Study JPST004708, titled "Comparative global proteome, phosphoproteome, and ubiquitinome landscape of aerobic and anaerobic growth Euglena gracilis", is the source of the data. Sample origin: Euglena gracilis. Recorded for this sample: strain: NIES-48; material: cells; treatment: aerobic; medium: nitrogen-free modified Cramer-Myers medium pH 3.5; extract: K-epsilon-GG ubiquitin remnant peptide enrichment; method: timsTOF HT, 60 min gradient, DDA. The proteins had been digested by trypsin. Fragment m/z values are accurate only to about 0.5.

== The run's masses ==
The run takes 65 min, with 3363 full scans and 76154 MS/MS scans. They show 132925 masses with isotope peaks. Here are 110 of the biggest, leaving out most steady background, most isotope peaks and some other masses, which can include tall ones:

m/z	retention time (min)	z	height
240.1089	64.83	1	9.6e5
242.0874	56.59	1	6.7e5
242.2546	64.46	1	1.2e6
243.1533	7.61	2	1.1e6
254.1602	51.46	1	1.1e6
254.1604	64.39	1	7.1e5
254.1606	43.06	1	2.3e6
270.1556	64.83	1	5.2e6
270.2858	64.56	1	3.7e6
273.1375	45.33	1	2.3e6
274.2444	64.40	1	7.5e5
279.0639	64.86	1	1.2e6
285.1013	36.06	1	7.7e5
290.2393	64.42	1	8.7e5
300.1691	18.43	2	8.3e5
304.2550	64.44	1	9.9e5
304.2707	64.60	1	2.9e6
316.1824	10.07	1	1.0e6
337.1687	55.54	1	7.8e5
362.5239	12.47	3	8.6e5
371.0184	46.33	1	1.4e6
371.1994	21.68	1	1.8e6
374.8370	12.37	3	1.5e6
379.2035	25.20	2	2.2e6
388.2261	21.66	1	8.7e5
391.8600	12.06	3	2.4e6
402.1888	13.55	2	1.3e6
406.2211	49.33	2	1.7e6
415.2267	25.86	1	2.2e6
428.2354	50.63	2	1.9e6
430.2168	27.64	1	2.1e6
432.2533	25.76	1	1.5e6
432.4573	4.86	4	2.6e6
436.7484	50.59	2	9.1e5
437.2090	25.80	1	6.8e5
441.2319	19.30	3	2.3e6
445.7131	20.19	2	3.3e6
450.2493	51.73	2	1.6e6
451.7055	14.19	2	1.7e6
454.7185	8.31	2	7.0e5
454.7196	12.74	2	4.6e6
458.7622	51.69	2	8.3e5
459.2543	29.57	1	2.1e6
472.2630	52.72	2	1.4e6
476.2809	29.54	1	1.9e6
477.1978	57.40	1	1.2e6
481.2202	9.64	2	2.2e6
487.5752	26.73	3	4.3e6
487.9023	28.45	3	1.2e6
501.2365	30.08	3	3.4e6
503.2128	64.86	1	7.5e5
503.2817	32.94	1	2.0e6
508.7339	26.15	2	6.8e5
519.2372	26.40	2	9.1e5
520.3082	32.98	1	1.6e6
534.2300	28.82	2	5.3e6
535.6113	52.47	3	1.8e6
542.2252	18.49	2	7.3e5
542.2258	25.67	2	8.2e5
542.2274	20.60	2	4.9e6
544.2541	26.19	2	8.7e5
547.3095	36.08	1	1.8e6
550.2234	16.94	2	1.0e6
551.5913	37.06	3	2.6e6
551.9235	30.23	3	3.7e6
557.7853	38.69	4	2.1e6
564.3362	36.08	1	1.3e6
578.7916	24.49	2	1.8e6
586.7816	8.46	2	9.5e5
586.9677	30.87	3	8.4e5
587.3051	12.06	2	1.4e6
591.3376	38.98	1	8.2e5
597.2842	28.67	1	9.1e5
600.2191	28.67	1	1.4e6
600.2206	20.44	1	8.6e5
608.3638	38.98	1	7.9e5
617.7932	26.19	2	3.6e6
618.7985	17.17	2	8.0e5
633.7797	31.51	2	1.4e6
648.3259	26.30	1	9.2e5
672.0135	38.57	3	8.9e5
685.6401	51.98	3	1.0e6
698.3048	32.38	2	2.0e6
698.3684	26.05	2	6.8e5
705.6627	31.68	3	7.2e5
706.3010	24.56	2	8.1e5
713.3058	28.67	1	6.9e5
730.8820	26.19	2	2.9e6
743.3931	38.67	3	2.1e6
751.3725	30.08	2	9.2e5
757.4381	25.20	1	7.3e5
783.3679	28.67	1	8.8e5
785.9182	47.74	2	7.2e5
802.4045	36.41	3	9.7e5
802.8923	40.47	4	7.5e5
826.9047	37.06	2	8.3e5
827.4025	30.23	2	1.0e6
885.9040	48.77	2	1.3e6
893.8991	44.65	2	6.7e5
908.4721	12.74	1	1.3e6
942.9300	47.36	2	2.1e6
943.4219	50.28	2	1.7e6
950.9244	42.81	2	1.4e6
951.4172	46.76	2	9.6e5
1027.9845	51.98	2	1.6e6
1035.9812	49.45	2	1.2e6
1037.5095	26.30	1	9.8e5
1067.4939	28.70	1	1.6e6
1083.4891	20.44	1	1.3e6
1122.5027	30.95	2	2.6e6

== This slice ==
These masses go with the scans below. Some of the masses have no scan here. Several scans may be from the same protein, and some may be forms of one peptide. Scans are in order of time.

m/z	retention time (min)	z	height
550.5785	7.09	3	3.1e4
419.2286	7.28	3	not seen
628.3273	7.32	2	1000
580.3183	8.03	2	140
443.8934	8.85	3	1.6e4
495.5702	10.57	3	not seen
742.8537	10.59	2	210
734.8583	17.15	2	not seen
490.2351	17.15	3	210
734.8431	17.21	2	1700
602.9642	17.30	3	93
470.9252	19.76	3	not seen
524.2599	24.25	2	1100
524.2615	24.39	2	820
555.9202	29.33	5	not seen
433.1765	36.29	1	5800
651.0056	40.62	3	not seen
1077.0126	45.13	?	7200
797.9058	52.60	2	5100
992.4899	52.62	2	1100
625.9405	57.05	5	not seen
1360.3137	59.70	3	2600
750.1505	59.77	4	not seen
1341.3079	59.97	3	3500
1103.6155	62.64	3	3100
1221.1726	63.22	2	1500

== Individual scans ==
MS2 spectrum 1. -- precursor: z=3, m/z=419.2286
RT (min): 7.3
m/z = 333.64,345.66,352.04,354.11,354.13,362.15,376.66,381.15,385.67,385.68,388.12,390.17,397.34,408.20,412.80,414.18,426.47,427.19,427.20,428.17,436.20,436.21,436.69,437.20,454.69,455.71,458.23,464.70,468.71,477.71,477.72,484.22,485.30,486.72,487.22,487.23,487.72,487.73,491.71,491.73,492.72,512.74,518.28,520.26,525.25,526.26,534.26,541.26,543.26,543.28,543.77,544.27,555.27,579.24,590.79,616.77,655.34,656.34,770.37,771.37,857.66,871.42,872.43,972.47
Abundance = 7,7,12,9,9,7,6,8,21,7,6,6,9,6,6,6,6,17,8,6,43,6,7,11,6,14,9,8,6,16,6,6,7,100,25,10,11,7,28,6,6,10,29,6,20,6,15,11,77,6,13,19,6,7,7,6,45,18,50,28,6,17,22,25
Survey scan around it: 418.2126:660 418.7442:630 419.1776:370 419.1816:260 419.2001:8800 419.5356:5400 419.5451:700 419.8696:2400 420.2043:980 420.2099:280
Candidates:
* GLLTTDHTK(gg)R 0.99
Source protein: cAMP-dependent protein kinase catalytic subunit (EPK2, Q9SXP9, Euglena gracilis)
Matched peaks:
- y7^2, 486.72
- y8^2, 543.26
- y5, 770.37
- y4, 655.34
- y6^2, 436.20
- y3, 518.28
- y5 M+1, 771.37
- y7, 972.47
- y5^2, 385.67
- y4 M+1, 656.34
- y6, 871.42
- y6-H2O^2, 427.19
- y7-H2O^2, 477.71
- y8-H2O^2, 534.26
- b9^2, 541.26

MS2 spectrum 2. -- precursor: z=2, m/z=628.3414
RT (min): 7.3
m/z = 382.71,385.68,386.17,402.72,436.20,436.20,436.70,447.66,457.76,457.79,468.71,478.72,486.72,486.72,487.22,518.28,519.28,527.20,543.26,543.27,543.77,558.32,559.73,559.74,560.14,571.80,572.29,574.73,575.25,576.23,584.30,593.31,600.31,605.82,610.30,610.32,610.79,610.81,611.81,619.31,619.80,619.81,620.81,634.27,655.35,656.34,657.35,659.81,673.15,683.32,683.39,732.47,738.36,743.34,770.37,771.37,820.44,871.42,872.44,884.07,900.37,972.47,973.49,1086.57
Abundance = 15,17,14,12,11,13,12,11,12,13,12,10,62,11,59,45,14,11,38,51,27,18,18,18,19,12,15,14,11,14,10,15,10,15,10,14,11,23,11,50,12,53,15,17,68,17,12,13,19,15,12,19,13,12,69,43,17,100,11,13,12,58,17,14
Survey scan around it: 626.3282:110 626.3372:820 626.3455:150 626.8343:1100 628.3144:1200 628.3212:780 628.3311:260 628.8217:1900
The same neutral mass as scan 1, in a different charge state and at about the same time. The peaks in common include scan 1's y4, y5, y5^2, y6, y6^2, y7, y7^2 and y8^2.
Candidates:
* GLLTTDHTK(gg)R 0.99
Source protein: cAMP-dependent protein kinase catalytic subunit (EPK2, Q9SXP9, Euglena gracilis)
Matched peaks:
- y6, 871.42
- y5, 770.37
- y4, 655.35
- y7^2, 486.72
- y7, 972.47
- prec-H2O^2, 619.81
- y8^2, 543.27
- y3, 518.28
- y5 M+1, 771.37
- y4 M+1, 656.34
- y5^2, 385.68
- y7 M+1, 973.49
- y3 M+1, 519.28
- y6^2, 436.20
- b7, 738.36
- y6 M+1, 872.44

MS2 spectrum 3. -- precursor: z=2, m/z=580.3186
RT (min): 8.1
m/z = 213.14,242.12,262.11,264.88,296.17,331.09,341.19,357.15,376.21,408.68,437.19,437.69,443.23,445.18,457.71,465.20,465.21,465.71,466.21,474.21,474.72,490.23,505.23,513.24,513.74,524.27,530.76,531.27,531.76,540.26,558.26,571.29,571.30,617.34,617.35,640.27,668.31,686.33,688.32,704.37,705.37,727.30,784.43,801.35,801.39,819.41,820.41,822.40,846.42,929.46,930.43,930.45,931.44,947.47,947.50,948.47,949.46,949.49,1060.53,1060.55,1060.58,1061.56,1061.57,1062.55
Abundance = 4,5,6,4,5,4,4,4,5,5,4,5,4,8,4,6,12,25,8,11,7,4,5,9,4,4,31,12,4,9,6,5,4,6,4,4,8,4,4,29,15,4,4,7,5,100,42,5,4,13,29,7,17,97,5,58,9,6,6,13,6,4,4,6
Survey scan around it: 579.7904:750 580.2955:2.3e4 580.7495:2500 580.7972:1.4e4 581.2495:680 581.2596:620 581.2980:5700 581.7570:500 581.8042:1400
Candidates:
* VLQDSK(gg)LDK 0.85
* VLQDSKLDK(gg) 0.15
Localization is not certain.
Source protein: Heat shock protein 70 (Q6WGI4, Euglena gracilis)
Matched peaks, assuming the first:
- y6, 819.41
- y7, 947.47
- y6 M+1, 820.41
- y8^2, 530.76
- y5, 704.37
- y7-NH3, 930.43
- y5 M+1, 705.37
- y8, 1060.55
- y7-H2O, 929.46
- y7-H2O^2, 465.21
- y7^2, 474.21
- y6-H2O, 801.35
- y4, 617.34
- y2, 262.11
- prec-H2O^2, 571.30
- b3, 341.19
- y3-H2O, 357.15
- b2, 213.14
- y5-H2O, 686.33

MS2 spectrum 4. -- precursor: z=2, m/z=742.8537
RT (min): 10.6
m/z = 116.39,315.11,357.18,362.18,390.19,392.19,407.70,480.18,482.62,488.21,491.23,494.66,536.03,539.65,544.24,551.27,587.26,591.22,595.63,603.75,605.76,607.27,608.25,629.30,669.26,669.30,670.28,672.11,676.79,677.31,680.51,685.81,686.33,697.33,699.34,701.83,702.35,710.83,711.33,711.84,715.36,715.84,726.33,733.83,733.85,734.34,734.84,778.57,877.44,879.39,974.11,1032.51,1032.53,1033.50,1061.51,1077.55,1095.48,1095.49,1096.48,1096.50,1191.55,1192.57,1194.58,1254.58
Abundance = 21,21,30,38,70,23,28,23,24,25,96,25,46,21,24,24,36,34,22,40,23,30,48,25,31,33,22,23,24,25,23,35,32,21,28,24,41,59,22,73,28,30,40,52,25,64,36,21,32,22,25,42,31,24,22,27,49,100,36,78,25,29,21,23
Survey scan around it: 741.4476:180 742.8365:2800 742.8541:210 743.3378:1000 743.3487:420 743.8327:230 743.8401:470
Candidates:
* K(gg)FTDATVQADM(ox)K 0.99
Source protein: Heat shock protein 70 (Q6WGI4, Euglena gracilis)
Matched peaks:
- y10, 1095.49
- b3, 491.23
- b2, 390.19
- prec-H2O^2, 733.83
- y5, 608.25
- a2, 362.18
- y10 M+1, 1096.48
- b7, 877.44
- y10-H2O, 1077.55
- b5, 677.31
- b10, 1191.55
- y4, 480.18
- y3-NH3, 392.19
- y8, 879.39

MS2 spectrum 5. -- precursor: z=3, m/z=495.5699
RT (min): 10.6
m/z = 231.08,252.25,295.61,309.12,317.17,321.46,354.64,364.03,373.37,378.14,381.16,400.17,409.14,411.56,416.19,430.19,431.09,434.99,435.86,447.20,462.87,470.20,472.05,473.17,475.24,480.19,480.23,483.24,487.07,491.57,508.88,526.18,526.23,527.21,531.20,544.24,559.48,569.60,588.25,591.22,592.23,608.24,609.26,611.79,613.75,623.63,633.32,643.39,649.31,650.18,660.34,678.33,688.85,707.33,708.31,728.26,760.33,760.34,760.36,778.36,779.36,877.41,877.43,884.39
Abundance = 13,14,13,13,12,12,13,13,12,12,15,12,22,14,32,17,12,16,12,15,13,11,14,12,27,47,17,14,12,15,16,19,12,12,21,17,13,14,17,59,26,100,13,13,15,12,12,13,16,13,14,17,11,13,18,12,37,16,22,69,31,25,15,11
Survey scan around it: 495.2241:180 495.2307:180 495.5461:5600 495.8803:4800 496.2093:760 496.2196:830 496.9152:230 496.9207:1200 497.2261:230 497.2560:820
The same neutral mass as scan 4, at another charge and at about the same time. The peaks in common include scan 4's b7, y4 and y5.
Candidates:
* K(gg)FTDATVQADM(ox)K 0.90
Source protein: Heat shock protein 70 (Q6WGI4, Euglena gracilis)
Matched peaks:
- y5, 608.24
- b6, 778.36
- y5-NH3, 591.22
- y4, 480.19
- b6-H2O, 760.33
- b6 M+1, 779.36
- y5-NH3 M+1, 592.23
- b7, 877.41
- y3, 409.14
- b4-H2O, 588.25
- y6, 707.33
- y5 M+1, 609.26

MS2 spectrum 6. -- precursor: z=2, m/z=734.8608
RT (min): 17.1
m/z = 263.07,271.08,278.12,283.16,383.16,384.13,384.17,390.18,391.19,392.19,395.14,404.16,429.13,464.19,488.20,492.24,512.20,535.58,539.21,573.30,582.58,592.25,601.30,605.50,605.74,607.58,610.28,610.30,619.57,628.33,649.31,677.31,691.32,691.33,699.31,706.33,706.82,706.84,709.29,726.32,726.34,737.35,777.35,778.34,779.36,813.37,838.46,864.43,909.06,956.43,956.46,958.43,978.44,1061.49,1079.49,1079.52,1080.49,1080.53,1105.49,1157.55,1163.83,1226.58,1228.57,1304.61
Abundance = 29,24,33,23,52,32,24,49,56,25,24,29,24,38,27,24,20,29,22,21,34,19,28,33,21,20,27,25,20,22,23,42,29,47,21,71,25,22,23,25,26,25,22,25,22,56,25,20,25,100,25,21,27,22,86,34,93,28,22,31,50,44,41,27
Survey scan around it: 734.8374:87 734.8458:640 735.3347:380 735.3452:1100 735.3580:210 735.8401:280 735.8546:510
Against scan 5, this peptide measures about 15.98 Da lighter. Recurring here: scan 5's b6. Shifted by that mass: scan 5's y4 to 464.19, y5 to 592.25, y6 to 691.33.
Candidates:
* K(gg)FTDATVQADMK 0.99
Source protein: Heat shock protein 70 (Q6WGI4, Euglena gracilis)
Matched peaks:
- y10, 1079.49
- b2, 390.18
- y6, 691.33
- y11, 1226.58
- b5, 677.31
- y4, 464.19
- y2, 278.12
- b11-H2O, 1304.61
- y9, 978.44
- b6, 778.34
- a5, 649.31
- y10-H2O, 1061.49
- y5, 592.25

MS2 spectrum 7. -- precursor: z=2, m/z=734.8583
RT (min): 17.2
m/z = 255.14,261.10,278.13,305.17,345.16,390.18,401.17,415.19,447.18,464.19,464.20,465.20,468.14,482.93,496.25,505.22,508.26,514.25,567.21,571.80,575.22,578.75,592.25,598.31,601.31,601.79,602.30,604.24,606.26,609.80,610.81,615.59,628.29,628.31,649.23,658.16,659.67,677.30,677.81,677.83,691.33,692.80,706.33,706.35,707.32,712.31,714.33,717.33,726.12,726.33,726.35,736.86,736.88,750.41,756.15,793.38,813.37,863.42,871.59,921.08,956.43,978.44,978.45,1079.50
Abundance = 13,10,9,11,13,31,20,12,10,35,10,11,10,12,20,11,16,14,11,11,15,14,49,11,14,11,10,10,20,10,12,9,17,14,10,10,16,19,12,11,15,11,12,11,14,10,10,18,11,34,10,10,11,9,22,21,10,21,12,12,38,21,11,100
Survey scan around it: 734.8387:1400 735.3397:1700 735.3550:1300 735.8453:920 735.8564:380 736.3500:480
The same precursor as scan 6 and at about the same time. Recurring here: scan 6's b2, b5, y2, y4, y5, y6, y9 and y10.
Candidates:
* K(gg)FTDATVQADMK 0.99
Source protein: Heat shock protein 70 (Q6WGI4, Euglena gracilis)
Matched peaks:
- y10, 1079.50
- y5, 592.25
- y4, 464.19
- b2, 390.18
- y9, 978.44
- y8, 863.42
- b4, 606.26
- b5, 677.30
- y6, 691.33
- y5-NH3, 575.22
- prec-H2O^2, 726.12
- y2-NH3, 261.10
- y4-NH3, 447.18
- a5, 649.23
- y2, 278.13

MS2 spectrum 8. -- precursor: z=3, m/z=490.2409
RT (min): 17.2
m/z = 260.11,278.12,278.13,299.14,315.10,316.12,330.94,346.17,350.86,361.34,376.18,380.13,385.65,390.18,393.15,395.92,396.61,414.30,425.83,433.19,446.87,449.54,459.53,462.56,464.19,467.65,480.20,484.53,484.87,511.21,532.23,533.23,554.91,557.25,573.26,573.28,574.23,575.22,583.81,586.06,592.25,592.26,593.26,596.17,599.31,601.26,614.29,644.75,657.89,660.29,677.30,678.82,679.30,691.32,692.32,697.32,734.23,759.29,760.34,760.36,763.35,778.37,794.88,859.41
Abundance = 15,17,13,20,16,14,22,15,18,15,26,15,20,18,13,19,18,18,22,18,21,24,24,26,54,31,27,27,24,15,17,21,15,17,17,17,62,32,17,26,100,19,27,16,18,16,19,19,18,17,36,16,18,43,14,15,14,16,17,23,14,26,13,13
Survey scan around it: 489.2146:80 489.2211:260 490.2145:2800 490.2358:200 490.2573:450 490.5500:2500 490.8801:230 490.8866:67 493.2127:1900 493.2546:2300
The same neutral mass as scan 7, in a different charge state and at about the same time. Recurring here: scan 7's b2, b5, y2, y4, y5 and y6.
Candidates:
* K(gg)FTDATVQADMK 0.99
Source protein: Heat shock protein 70 (Q6WGI4, Euglena gracilis)
Matched peaks:
- y5, 592.25
- y5-H2O, 574.23
- y4, 464.19
- y6, 691.32
- b5, 677.30
- y3-NH3, 376.18
- b6, 778.37
- b6-H2O, 760.36
- b2, 390.18
- y7^2, 396.61
- b5-NH3, 660.29
- y2, 278.12
- y6^2, 346.17
- y2-H2O, 260.11
- y6 M+1, 692.32
- y3, 393.15

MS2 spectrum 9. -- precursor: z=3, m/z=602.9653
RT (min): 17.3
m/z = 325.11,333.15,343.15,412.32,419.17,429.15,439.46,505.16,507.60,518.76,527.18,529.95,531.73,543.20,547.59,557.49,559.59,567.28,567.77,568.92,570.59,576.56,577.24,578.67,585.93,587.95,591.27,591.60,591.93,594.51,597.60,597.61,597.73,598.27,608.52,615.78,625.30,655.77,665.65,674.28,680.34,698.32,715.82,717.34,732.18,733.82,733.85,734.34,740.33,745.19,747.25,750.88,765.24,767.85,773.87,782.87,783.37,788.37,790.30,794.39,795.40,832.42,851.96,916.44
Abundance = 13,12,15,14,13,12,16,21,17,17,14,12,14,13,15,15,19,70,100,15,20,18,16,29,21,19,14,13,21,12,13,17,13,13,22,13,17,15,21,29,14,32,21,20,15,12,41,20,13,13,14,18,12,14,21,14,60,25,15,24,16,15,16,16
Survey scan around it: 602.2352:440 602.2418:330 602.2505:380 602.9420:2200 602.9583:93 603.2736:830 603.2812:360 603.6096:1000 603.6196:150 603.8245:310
Candidates:
* NQVAM(ox)NPK(gg)NTVFDAK 0.75
* NQVAM(ox)NPKNTVFDAK(gg) 0.25
Localization is not certain.
Source protein: Heat shock protein 70 (Q6WGI4, Euglena gracilis)
Matched peaks, assuming the first:
- y9^2, 567.77
- y13^2, 783.37
- y12^2, 733.85
- y11^2, 698.32
- b6, 674.28
- y7, 794.39
- y8^2, 518.76
- y6, 680.34
- y3, 333.15

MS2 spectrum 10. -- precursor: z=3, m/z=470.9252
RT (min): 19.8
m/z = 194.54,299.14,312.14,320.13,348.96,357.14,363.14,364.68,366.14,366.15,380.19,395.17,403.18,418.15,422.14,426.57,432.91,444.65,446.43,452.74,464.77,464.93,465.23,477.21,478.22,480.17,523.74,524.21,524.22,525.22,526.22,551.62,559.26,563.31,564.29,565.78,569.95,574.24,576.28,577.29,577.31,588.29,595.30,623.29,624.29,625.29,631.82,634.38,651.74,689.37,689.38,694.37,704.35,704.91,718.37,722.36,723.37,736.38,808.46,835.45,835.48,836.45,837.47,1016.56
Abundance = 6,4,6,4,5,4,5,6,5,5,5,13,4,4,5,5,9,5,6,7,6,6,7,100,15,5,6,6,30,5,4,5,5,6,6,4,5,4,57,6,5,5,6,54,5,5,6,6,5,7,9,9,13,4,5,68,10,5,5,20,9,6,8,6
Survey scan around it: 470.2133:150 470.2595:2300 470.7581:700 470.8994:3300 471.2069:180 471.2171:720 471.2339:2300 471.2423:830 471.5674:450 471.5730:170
Candidates:
* ASVHEVVLVGGSTR 0.99
Source protein: Heat shock protein 70 (Q6WGI4, Euglena gracilis)
Matched peaks:
- y5, 477.21
- b7, 722.36
- y6, 576.28
- b6, 623.29
- b5, 524.22
- b8, 835.45
- y5 M+1, 478.22
- b4, 395.17
- b7-H2O, 704.35
- b7 M+1, 723.37
- a7, 694.37
- y7, 689.38
- y10, 1016.56
- b5 M+1, 525.22
- y3, 363.14
- b6 M+1, 624.29
- y4-NH3, 403.18

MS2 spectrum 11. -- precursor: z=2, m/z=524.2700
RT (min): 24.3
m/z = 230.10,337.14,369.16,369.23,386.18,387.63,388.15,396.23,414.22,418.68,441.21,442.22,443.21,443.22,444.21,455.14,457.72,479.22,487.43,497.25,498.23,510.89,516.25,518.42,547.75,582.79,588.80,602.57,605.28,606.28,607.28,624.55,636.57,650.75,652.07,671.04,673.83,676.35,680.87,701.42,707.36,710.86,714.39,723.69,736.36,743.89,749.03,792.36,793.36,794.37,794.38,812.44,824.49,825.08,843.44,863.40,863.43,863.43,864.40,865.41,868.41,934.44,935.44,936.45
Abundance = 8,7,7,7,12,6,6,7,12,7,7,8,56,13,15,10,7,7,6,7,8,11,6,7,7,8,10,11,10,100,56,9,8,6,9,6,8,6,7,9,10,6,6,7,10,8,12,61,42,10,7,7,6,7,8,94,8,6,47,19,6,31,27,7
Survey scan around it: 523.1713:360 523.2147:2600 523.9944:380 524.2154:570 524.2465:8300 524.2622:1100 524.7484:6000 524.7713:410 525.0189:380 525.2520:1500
Candidates:
* LAAWYGPNR 0.99
Source protein: Chloroplast light-harvesting complex II protein Lhcbm6 (A4QPI3, Euglena gracilis)
Matched peaks:
- y5, 606.28
- y7, 863.40
- y6, 792.36
- y4, 443.21
- y8, 934.44
- y3, 386.18
- a4, 414.22
- b5, 605.28
- b4, 442.22
- y3-NH3, 369.16

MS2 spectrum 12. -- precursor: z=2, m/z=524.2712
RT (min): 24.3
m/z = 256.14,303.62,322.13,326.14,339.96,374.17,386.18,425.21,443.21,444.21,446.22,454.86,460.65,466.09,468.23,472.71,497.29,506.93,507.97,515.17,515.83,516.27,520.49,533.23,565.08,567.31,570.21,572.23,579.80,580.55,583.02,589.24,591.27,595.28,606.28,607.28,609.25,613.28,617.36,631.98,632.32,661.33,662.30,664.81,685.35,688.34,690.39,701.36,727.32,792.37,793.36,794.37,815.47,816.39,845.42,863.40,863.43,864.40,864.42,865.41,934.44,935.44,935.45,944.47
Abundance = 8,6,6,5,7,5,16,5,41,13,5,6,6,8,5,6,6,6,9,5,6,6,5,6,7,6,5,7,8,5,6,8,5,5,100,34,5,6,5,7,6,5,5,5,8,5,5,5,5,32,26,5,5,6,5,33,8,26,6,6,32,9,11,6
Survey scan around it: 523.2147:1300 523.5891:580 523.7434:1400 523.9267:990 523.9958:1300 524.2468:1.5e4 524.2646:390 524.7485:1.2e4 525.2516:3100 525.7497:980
Same precursor as scan 11 and at about the same time. Recurring here: scan 11's y3, y4, y5, y6, y7 and y8.
Candidates:
* LAAWYGPNR 0.99
Source protein: Chloroplast light-harvesting complex II protein Lhcbm6 (A4QPI3, Euglena gracilis)
Matched peaks:
- y5, 606.28
- y4, 443.21
- y5 M+1, 607.28
- y7, 863.40
- y6, 792.37
- y8, 934.44
- y3, 386.18
- y4 M+1, 444.21
- y8 M+1, 935.44
- b3, 256.14
- y5-NH3, 589.24

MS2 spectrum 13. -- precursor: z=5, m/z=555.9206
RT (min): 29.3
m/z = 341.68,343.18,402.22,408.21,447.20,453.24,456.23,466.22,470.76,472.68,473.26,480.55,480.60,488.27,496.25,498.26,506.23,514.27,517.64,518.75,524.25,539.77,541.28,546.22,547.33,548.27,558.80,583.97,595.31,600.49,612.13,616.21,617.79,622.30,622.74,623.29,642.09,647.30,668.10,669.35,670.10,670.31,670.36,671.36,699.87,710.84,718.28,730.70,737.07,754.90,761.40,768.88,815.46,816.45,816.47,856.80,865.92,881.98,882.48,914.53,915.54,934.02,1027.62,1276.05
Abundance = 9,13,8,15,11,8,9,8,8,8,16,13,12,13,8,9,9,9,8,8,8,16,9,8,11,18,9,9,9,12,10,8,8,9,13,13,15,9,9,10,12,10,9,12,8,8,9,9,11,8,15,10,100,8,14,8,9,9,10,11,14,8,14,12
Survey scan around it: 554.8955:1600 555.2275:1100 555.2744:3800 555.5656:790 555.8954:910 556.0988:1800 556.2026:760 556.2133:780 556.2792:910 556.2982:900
Candidates:
* VLQDSKLDKASVHEVVLVGGSTRIPK 0.90
Source protein: Heat shock protein 70 (Q6WGI4, Euglena gracilis)
Matched peaks:
- y8, 815.46
- y8^2, 408.21
- y10, 1027.62
- b6, 671.36
- y9, 914.53
- b8-NH3, 882.48
- b9^2 or y10^2, 514.27
- y17^3 or b16^3, 583.97
- b4, 456.23
- y8 M+1, 816.45
- b14^3, 517.64

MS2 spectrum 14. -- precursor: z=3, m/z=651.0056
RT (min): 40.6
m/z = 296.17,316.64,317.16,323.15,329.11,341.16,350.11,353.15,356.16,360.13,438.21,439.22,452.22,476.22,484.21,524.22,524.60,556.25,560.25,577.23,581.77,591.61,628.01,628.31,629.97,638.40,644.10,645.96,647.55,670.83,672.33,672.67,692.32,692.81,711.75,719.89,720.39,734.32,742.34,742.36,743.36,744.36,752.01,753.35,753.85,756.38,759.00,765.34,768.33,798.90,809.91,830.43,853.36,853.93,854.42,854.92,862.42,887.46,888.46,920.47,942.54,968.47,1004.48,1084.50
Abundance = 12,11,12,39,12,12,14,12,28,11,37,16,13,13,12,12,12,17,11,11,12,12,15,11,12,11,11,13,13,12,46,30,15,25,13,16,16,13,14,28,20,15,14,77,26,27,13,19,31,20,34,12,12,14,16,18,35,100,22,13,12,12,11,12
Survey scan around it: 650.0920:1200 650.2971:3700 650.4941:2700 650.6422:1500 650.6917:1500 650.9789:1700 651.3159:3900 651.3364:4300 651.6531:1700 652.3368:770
Candidates:
* VQQLVSDFFGGK(gg)ELNR 0.99
Source protein: Heat shock protein 70 (Q6WGI4, Euglena gracilis)
Matched peaks:
- y7, 887.46
- b7-NH3, 753.35
- y14^2, 862.42
- b3, 356.16
- y5-NH3, 756.38
- y7 M+1, 888.46
- y11^2, 692.32
- b4-NH3, 452.22
- y9^2, 591.61
- y6, 830.43
- b6-NH3, 638.40

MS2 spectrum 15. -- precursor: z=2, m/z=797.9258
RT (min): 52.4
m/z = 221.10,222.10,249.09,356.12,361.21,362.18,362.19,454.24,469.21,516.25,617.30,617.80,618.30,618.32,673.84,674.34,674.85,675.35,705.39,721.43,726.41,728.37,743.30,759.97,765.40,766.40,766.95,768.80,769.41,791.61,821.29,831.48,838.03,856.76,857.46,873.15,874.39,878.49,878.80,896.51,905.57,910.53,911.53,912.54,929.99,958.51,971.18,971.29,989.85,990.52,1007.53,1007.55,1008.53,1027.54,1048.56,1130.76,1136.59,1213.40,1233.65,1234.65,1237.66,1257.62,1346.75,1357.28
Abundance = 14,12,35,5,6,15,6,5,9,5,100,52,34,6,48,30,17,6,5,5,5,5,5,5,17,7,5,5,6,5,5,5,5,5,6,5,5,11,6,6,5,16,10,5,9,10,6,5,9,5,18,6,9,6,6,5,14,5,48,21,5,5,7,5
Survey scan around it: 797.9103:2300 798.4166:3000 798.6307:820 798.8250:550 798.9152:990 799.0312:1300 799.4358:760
Candidates:
* TFLPEEISSMVLTK 0.99
Source protein: Heat shock protein 70 (Q6WGI4, Euglena gracilis)
Matched peaks:
- y11^2, 617.30
- y11, 1233.65
- y12^2, 673.84
- b2, 249.09
- y9, 1007.53
- y7, 765.40
- b3, 362.18
- a2, 221.10
- y10, 1136.59
- y8, 878.49
- y7 M+1, 766.40
- y12, 1346.75
- y3, 361.21
- y9-NH3, 990.52

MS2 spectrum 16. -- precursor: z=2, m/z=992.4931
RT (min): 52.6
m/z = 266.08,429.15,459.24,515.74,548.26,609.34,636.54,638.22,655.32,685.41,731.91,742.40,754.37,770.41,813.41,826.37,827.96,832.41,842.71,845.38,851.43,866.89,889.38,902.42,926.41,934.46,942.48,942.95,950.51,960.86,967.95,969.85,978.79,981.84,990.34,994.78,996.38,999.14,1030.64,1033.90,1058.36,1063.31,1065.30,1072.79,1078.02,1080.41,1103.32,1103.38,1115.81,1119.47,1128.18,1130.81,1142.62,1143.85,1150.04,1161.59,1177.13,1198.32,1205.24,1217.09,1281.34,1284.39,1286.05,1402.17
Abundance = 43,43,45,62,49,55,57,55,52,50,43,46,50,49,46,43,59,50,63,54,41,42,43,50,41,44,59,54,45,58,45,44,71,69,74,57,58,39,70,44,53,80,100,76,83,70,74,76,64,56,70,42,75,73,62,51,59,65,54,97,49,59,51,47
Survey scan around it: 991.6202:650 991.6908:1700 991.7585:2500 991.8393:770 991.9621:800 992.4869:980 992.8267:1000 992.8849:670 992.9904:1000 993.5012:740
Candidates: no reliable match

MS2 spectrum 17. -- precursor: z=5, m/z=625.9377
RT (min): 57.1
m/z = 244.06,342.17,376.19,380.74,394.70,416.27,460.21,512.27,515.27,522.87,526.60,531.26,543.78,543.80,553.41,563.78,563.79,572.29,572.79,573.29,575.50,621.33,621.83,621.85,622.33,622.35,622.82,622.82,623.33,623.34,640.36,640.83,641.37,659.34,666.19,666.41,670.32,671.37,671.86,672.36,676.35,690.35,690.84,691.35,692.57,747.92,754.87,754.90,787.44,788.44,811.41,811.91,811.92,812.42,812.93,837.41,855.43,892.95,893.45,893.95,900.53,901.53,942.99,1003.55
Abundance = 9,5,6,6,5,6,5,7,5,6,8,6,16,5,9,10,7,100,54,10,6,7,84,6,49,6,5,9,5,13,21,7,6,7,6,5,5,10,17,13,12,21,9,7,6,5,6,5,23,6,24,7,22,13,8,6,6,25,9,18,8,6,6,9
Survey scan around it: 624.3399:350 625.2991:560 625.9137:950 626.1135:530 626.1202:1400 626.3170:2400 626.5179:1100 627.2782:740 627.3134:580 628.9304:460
Candidates:
* TFQDDKRLYIVLEYVVGGELFSHLRK 0.99
Source protein: cAMP-dependent protein kinase catalytic subunit (EPK2, Q9SXP9, Euglena gracilis)
Matched peaks:
- y10^2, 572.29
- y11^2, 621.83
- b14^2, 892.95
- b13^2, 811.41
- y6, 787.44
- b11^2, 690.35
- y5, 640.36
- y9^2, 543.78
- y5-NH3, 623.34
- y12^2, 671.37
- y4, 553.41
- y7, 900.53
- y3, 416.27
- y7 M+1, 901.53
- y6 M+1, 788.44

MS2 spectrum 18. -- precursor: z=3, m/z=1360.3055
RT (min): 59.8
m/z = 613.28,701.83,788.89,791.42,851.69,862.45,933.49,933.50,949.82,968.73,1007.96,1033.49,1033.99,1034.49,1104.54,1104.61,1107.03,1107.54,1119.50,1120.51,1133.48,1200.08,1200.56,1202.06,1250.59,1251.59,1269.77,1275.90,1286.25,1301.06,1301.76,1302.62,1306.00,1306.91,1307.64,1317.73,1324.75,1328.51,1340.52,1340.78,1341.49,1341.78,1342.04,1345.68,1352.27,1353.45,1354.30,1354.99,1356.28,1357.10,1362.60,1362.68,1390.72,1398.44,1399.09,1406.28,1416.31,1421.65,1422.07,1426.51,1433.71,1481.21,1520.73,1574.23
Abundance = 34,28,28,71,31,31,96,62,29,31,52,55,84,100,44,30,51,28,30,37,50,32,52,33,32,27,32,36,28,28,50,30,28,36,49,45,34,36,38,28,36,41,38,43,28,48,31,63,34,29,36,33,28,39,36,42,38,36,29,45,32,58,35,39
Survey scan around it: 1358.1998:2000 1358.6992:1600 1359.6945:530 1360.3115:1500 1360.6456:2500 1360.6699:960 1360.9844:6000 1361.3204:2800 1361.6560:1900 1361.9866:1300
Candidates:
* WLGPFSENSTPSYLTGEFPGDYGWDTAGLAADPITFAK 0.90
Source protein: Chloroplast light-harvesting complex II protein Lhcbm6 (A4QPI3, Euglena gracilis)
Matched peaks:
- y9, 933.49
- y20^2, 1033.99
- y7, 791.42
- y23^2, 1200.56
- y21^2, 1107.03
- y13, 1275.90
- y24^2, 1250.59
- y8, 862.45
- b10, 1119.50
- y14, 1390.72
- y15^2, 788.89

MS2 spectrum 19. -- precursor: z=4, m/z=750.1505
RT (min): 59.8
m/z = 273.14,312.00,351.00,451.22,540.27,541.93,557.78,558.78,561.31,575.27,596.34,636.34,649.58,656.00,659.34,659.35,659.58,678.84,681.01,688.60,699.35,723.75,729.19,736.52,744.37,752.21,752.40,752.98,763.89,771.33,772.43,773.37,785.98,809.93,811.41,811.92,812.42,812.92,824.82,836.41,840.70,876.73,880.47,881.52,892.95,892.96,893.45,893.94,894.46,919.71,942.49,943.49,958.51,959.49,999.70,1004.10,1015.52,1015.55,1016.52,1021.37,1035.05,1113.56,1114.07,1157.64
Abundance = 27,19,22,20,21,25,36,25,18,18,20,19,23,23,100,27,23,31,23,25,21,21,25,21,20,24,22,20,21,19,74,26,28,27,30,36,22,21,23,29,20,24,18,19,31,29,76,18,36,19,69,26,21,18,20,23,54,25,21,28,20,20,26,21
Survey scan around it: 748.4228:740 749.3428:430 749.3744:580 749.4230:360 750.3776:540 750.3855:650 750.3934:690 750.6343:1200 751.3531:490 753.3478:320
Against scan 17, the neutral mass is about 128.08 Da lighter. Shifted by that mass, divided by the ion's charge: that scan's y6 to 659.34 (y5 here), y7 to 772.43 (y6 here), y11^2 to 557.78 (y10^2 here).
Candidates:
* TFQDDKRLYIVLEYVVGGELFSHLR 0.99
Source protein: cAMP-dependent protein kinase catalytic subunit (EPK2, Q9SXP9, Euglena gracilis)
Matched peaks:
- y5, 659.34
- b14^2, 893.45
- y6, 772.43
- b15^2, 942.49
- y9, 1015.52
- b13^2, 811.92
- y10^2, 557.78
- y14^2, 809.93
- y6 M+1, 773.37
- b19^2, 1114.07
- y8, 958.51
- y7^2, 451.22

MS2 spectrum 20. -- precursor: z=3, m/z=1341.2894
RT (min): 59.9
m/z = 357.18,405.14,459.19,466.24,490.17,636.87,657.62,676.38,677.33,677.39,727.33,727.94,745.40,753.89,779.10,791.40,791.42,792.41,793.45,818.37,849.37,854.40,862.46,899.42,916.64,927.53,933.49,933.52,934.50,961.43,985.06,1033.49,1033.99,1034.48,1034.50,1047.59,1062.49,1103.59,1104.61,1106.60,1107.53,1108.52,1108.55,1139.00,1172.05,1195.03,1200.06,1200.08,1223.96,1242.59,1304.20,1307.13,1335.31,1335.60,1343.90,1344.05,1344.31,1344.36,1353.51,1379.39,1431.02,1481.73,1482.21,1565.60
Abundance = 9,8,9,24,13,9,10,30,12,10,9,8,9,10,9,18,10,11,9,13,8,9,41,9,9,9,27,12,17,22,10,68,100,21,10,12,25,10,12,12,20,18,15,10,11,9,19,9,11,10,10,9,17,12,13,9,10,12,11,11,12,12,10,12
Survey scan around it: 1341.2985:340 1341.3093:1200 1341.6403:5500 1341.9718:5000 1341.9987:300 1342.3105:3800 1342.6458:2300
Candidates:
* WLGPFSEGSTPSYLTGEFPGDYGWDTAGLAADPITFAK 0.90
Source protein: Chloroplast light-harvesting complex II protein Lhcbm6 (A4QPI3, Euglena gracilis)
Matched peaks:
- y20^2, 1033.99
- y8, 862.46
- y6, 676.38
- y9, 933.49
- b10, 1062.49
- y4, 466.24
- b9, 961.43
- y21^2, 1107.53
- y23^2, 1200.06
- y7, 791.40
- prec-H2O^3, 1335.31
- b21-H2O^2, 1104.61
- y6 M+1, 677.33
- y22^2, 1172.05
- y19^2, 985.06
- y11, 1103.59
- b3, 357.18
- b22^2, 1195.03
- y25^2, 1307.13

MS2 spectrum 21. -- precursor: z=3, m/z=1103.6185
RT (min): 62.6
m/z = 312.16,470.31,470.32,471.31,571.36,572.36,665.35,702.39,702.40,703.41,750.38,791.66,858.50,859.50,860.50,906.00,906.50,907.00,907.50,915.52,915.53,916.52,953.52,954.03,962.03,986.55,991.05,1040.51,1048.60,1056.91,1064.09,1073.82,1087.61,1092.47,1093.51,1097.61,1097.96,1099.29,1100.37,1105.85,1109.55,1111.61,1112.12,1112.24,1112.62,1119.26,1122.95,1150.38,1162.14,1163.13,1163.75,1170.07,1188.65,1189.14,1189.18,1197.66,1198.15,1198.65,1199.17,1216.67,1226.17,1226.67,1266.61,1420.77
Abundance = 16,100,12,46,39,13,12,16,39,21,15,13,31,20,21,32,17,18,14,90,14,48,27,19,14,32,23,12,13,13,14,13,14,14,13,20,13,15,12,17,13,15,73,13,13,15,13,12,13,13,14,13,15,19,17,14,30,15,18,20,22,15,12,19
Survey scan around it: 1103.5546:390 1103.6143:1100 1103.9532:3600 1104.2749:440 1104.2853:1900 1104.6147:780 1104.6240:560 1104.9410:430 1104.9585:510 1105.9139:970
Candidates:
* SK(gg)QTDGLLLLDVTPLTLGIETAGGVMTPLIK 0.90
Source protein: Heat shock protein 70 (Q6WGI4, Euglena gracilis)
Matched peaks:
- y4, 470.31
- y9, 915.52
- y5, 571.36
- y6, 702.40
- y10, 986.55
- y8, 858.50
- b22^2, 1198.15
- b18^2, 991.05
- b23^2, 1226.17
- y6 M+1, 703.41
- y12, 1216.67
- y8 M+1, 859.50
- prec-H2O^3, 1097.61
- y18^2, 906.50
- b2-H2O, 312.16
- y12-H2O, 1198.65
- b22-H2O^2, 1188.65
- y15^2 or b13^2, 750.38
- b17^2, 962.03
- y11, 1087.61
- y21^2, 1064.09
- b21^2, 1162.14
- y5 M+1, 572.36
- y13^2, 665.35

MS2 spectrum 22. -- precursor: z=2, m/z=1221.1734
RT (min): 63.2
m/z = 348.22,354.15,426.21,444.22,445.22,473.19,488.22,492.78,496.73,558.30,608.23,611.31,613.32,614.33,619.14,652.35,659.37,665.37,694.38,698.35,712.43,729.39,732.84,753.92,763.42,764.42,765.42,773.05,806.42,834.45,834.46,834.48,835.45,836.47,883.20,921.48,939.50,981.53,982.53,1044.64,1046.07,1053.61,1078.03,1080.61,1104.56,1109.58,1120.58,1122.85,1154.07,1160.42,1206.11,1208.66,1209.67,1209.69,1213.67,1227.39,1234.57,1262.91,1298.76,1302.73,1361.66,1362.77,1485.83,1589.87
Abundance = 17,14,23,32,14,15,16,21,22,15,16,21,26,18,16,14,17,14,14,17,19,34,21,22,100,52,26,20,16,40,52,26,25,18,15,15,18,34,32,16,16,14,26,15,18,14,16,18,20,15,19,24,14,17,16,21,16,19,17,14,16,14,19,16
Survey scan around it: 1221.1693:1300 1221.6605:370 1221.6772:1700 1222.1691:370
Candidates:
* TTLQITADLLYQVFAPYGVVTK 0.90
Source protein: Polypyrimidine tract-binding protein 1/2 (PTBP-F, A0AA51YEB0, Euglena gracilis)
Matched peaks:
- y7, 763.42
- y8, 834.46
- y7 M+1, 764.42
- b7, 729.39
- y9, 981.53
- b4, 444.22
- y11, 1208.66
- b4-H2O, 426.21
- b7-NH3, 712.43
- b9-H2O, 939.50
- b14-H2O, 1589.87
- b12, 1361.66
- y10, 1080.61
- b10-NH3, 1053.61
- y11 M+1, 1209.67
- b12 M+1, 1362.77

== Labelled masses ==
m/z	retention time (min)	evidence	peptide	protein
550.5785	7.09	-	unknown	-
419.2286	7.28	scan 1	GLLTTDHTK(gg)R	EPK2
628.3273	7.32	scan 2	GLLTTDHTK(gg)R	EPK2
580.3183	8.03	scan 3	VLQDSK(gg)LDK (site uncertain)	Heat shock protein 70 (Q6WGI4)
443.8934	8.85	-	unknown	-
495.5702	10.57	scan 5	K(gg)FTDATVQADM(ox)K	Heat shock protein 70 (Q6WGI4)
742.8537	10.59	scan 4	K(gg)FTDATVQADM(ox)K	Heat shock protein 70 (Q6WGI4)
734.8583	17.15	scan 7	K(gg)FTDATVQADMK	Heat shock protein 70 (Q6WGI4)
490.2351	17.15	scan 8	K(gg)FTDATVQADMK	Heat shock protein 70 (Q6WGI4)
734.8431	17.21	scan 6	K(gg)FTDATVQADMK	Heat shock protein 70 (Q6WGI4)
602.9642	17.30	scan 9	NQVAM(ox)NPK(gg)NTVFDAK (site uncertain)	Heat shock protein 70 (Q6WGI4)
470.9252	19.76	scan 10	ASVHEVVLVGGSTR	Heat shock protein 70 (Q6WGI4)
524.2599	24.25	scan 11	LAAWYGPNR	Chloroplast light-harvesting complex II protein Lhcbm6 (A4QPI3)
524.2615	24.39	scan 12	LAAWYGPNR	Chloroplast light-harvesting complex II protein Lhcbm6 (A4QPI3)
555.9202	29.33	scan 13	VLQDSKLDKASVHEVVLVGGSTRIPK	Heat shock protein 70 (Q6WGI4)
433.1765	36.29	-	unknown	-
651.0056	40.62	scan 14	VQQLVSDFFGGK(gg)ELNR	Heat shock protein 70 (Q6WGI4)
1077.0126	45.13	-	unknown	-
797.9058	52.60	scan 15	TFLPEEISSMVLTK	Heat shock protein 70 (Q6WGI4)
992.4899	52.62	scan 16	unknown	-
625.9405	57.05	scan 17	TFQDDKRLYIVLEYVVGGELFSHLRK	EPK2
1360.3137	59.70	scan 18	WLGPFSENSTPSYLTGEFPGDYGWDTAGLAADPITFAK	Chloroplast light-harvesting complex II protein Lhcbm6 (A4QPI3)
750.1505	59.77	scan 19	TFQDDKRLYIVLEYVVGGELFSHLR	EPK2
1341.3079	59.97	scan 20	WLGPFSEGSTPSYLTGEFPGDYGWDTAGLAADPITFAK	Chloroplast light-harvesting complex II protein Lhcbm6 (A4QPI3)
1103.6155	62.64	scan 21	SK(gg)QTDGLLLLDVTPLTLGIETAGGVMTPLIK	Heat shock protein 70 (Q6WGI4)
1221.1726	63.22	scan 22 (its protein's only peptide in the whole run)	TTLQITADLLYQVFAPYGVVTK	PTBP-F (rests on one peptide)

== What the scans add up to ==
- Scans 1, 2, 17 and 19: 3 peptides of cAMP-dependent protein kinase catalytic subunit (EPK2, Q9SXP9, Euglena gracilis). These scans cover residues 88-113 and 250-259 of its 336 residues.
- Scans 3, 4, 5, 6, 7, 8, 9, 10, 13, 14, 15 and 21: 8 peptides of Heat shock protein 70 (Q6WGI4, Euglena gracilis). These scans cover residues 38-52, 58-69, 95-108, 303-344 and 368-398 of its 463 residues.
- Scans 11, 12, 18 and 20: 3 peptides of Chloroplast light-harvesting complex II protein Lhcbm6 (A4QPI3, Euglena gracilis). These scans cover residues 119-127, 130-167 and 370-407 of its 825 residues.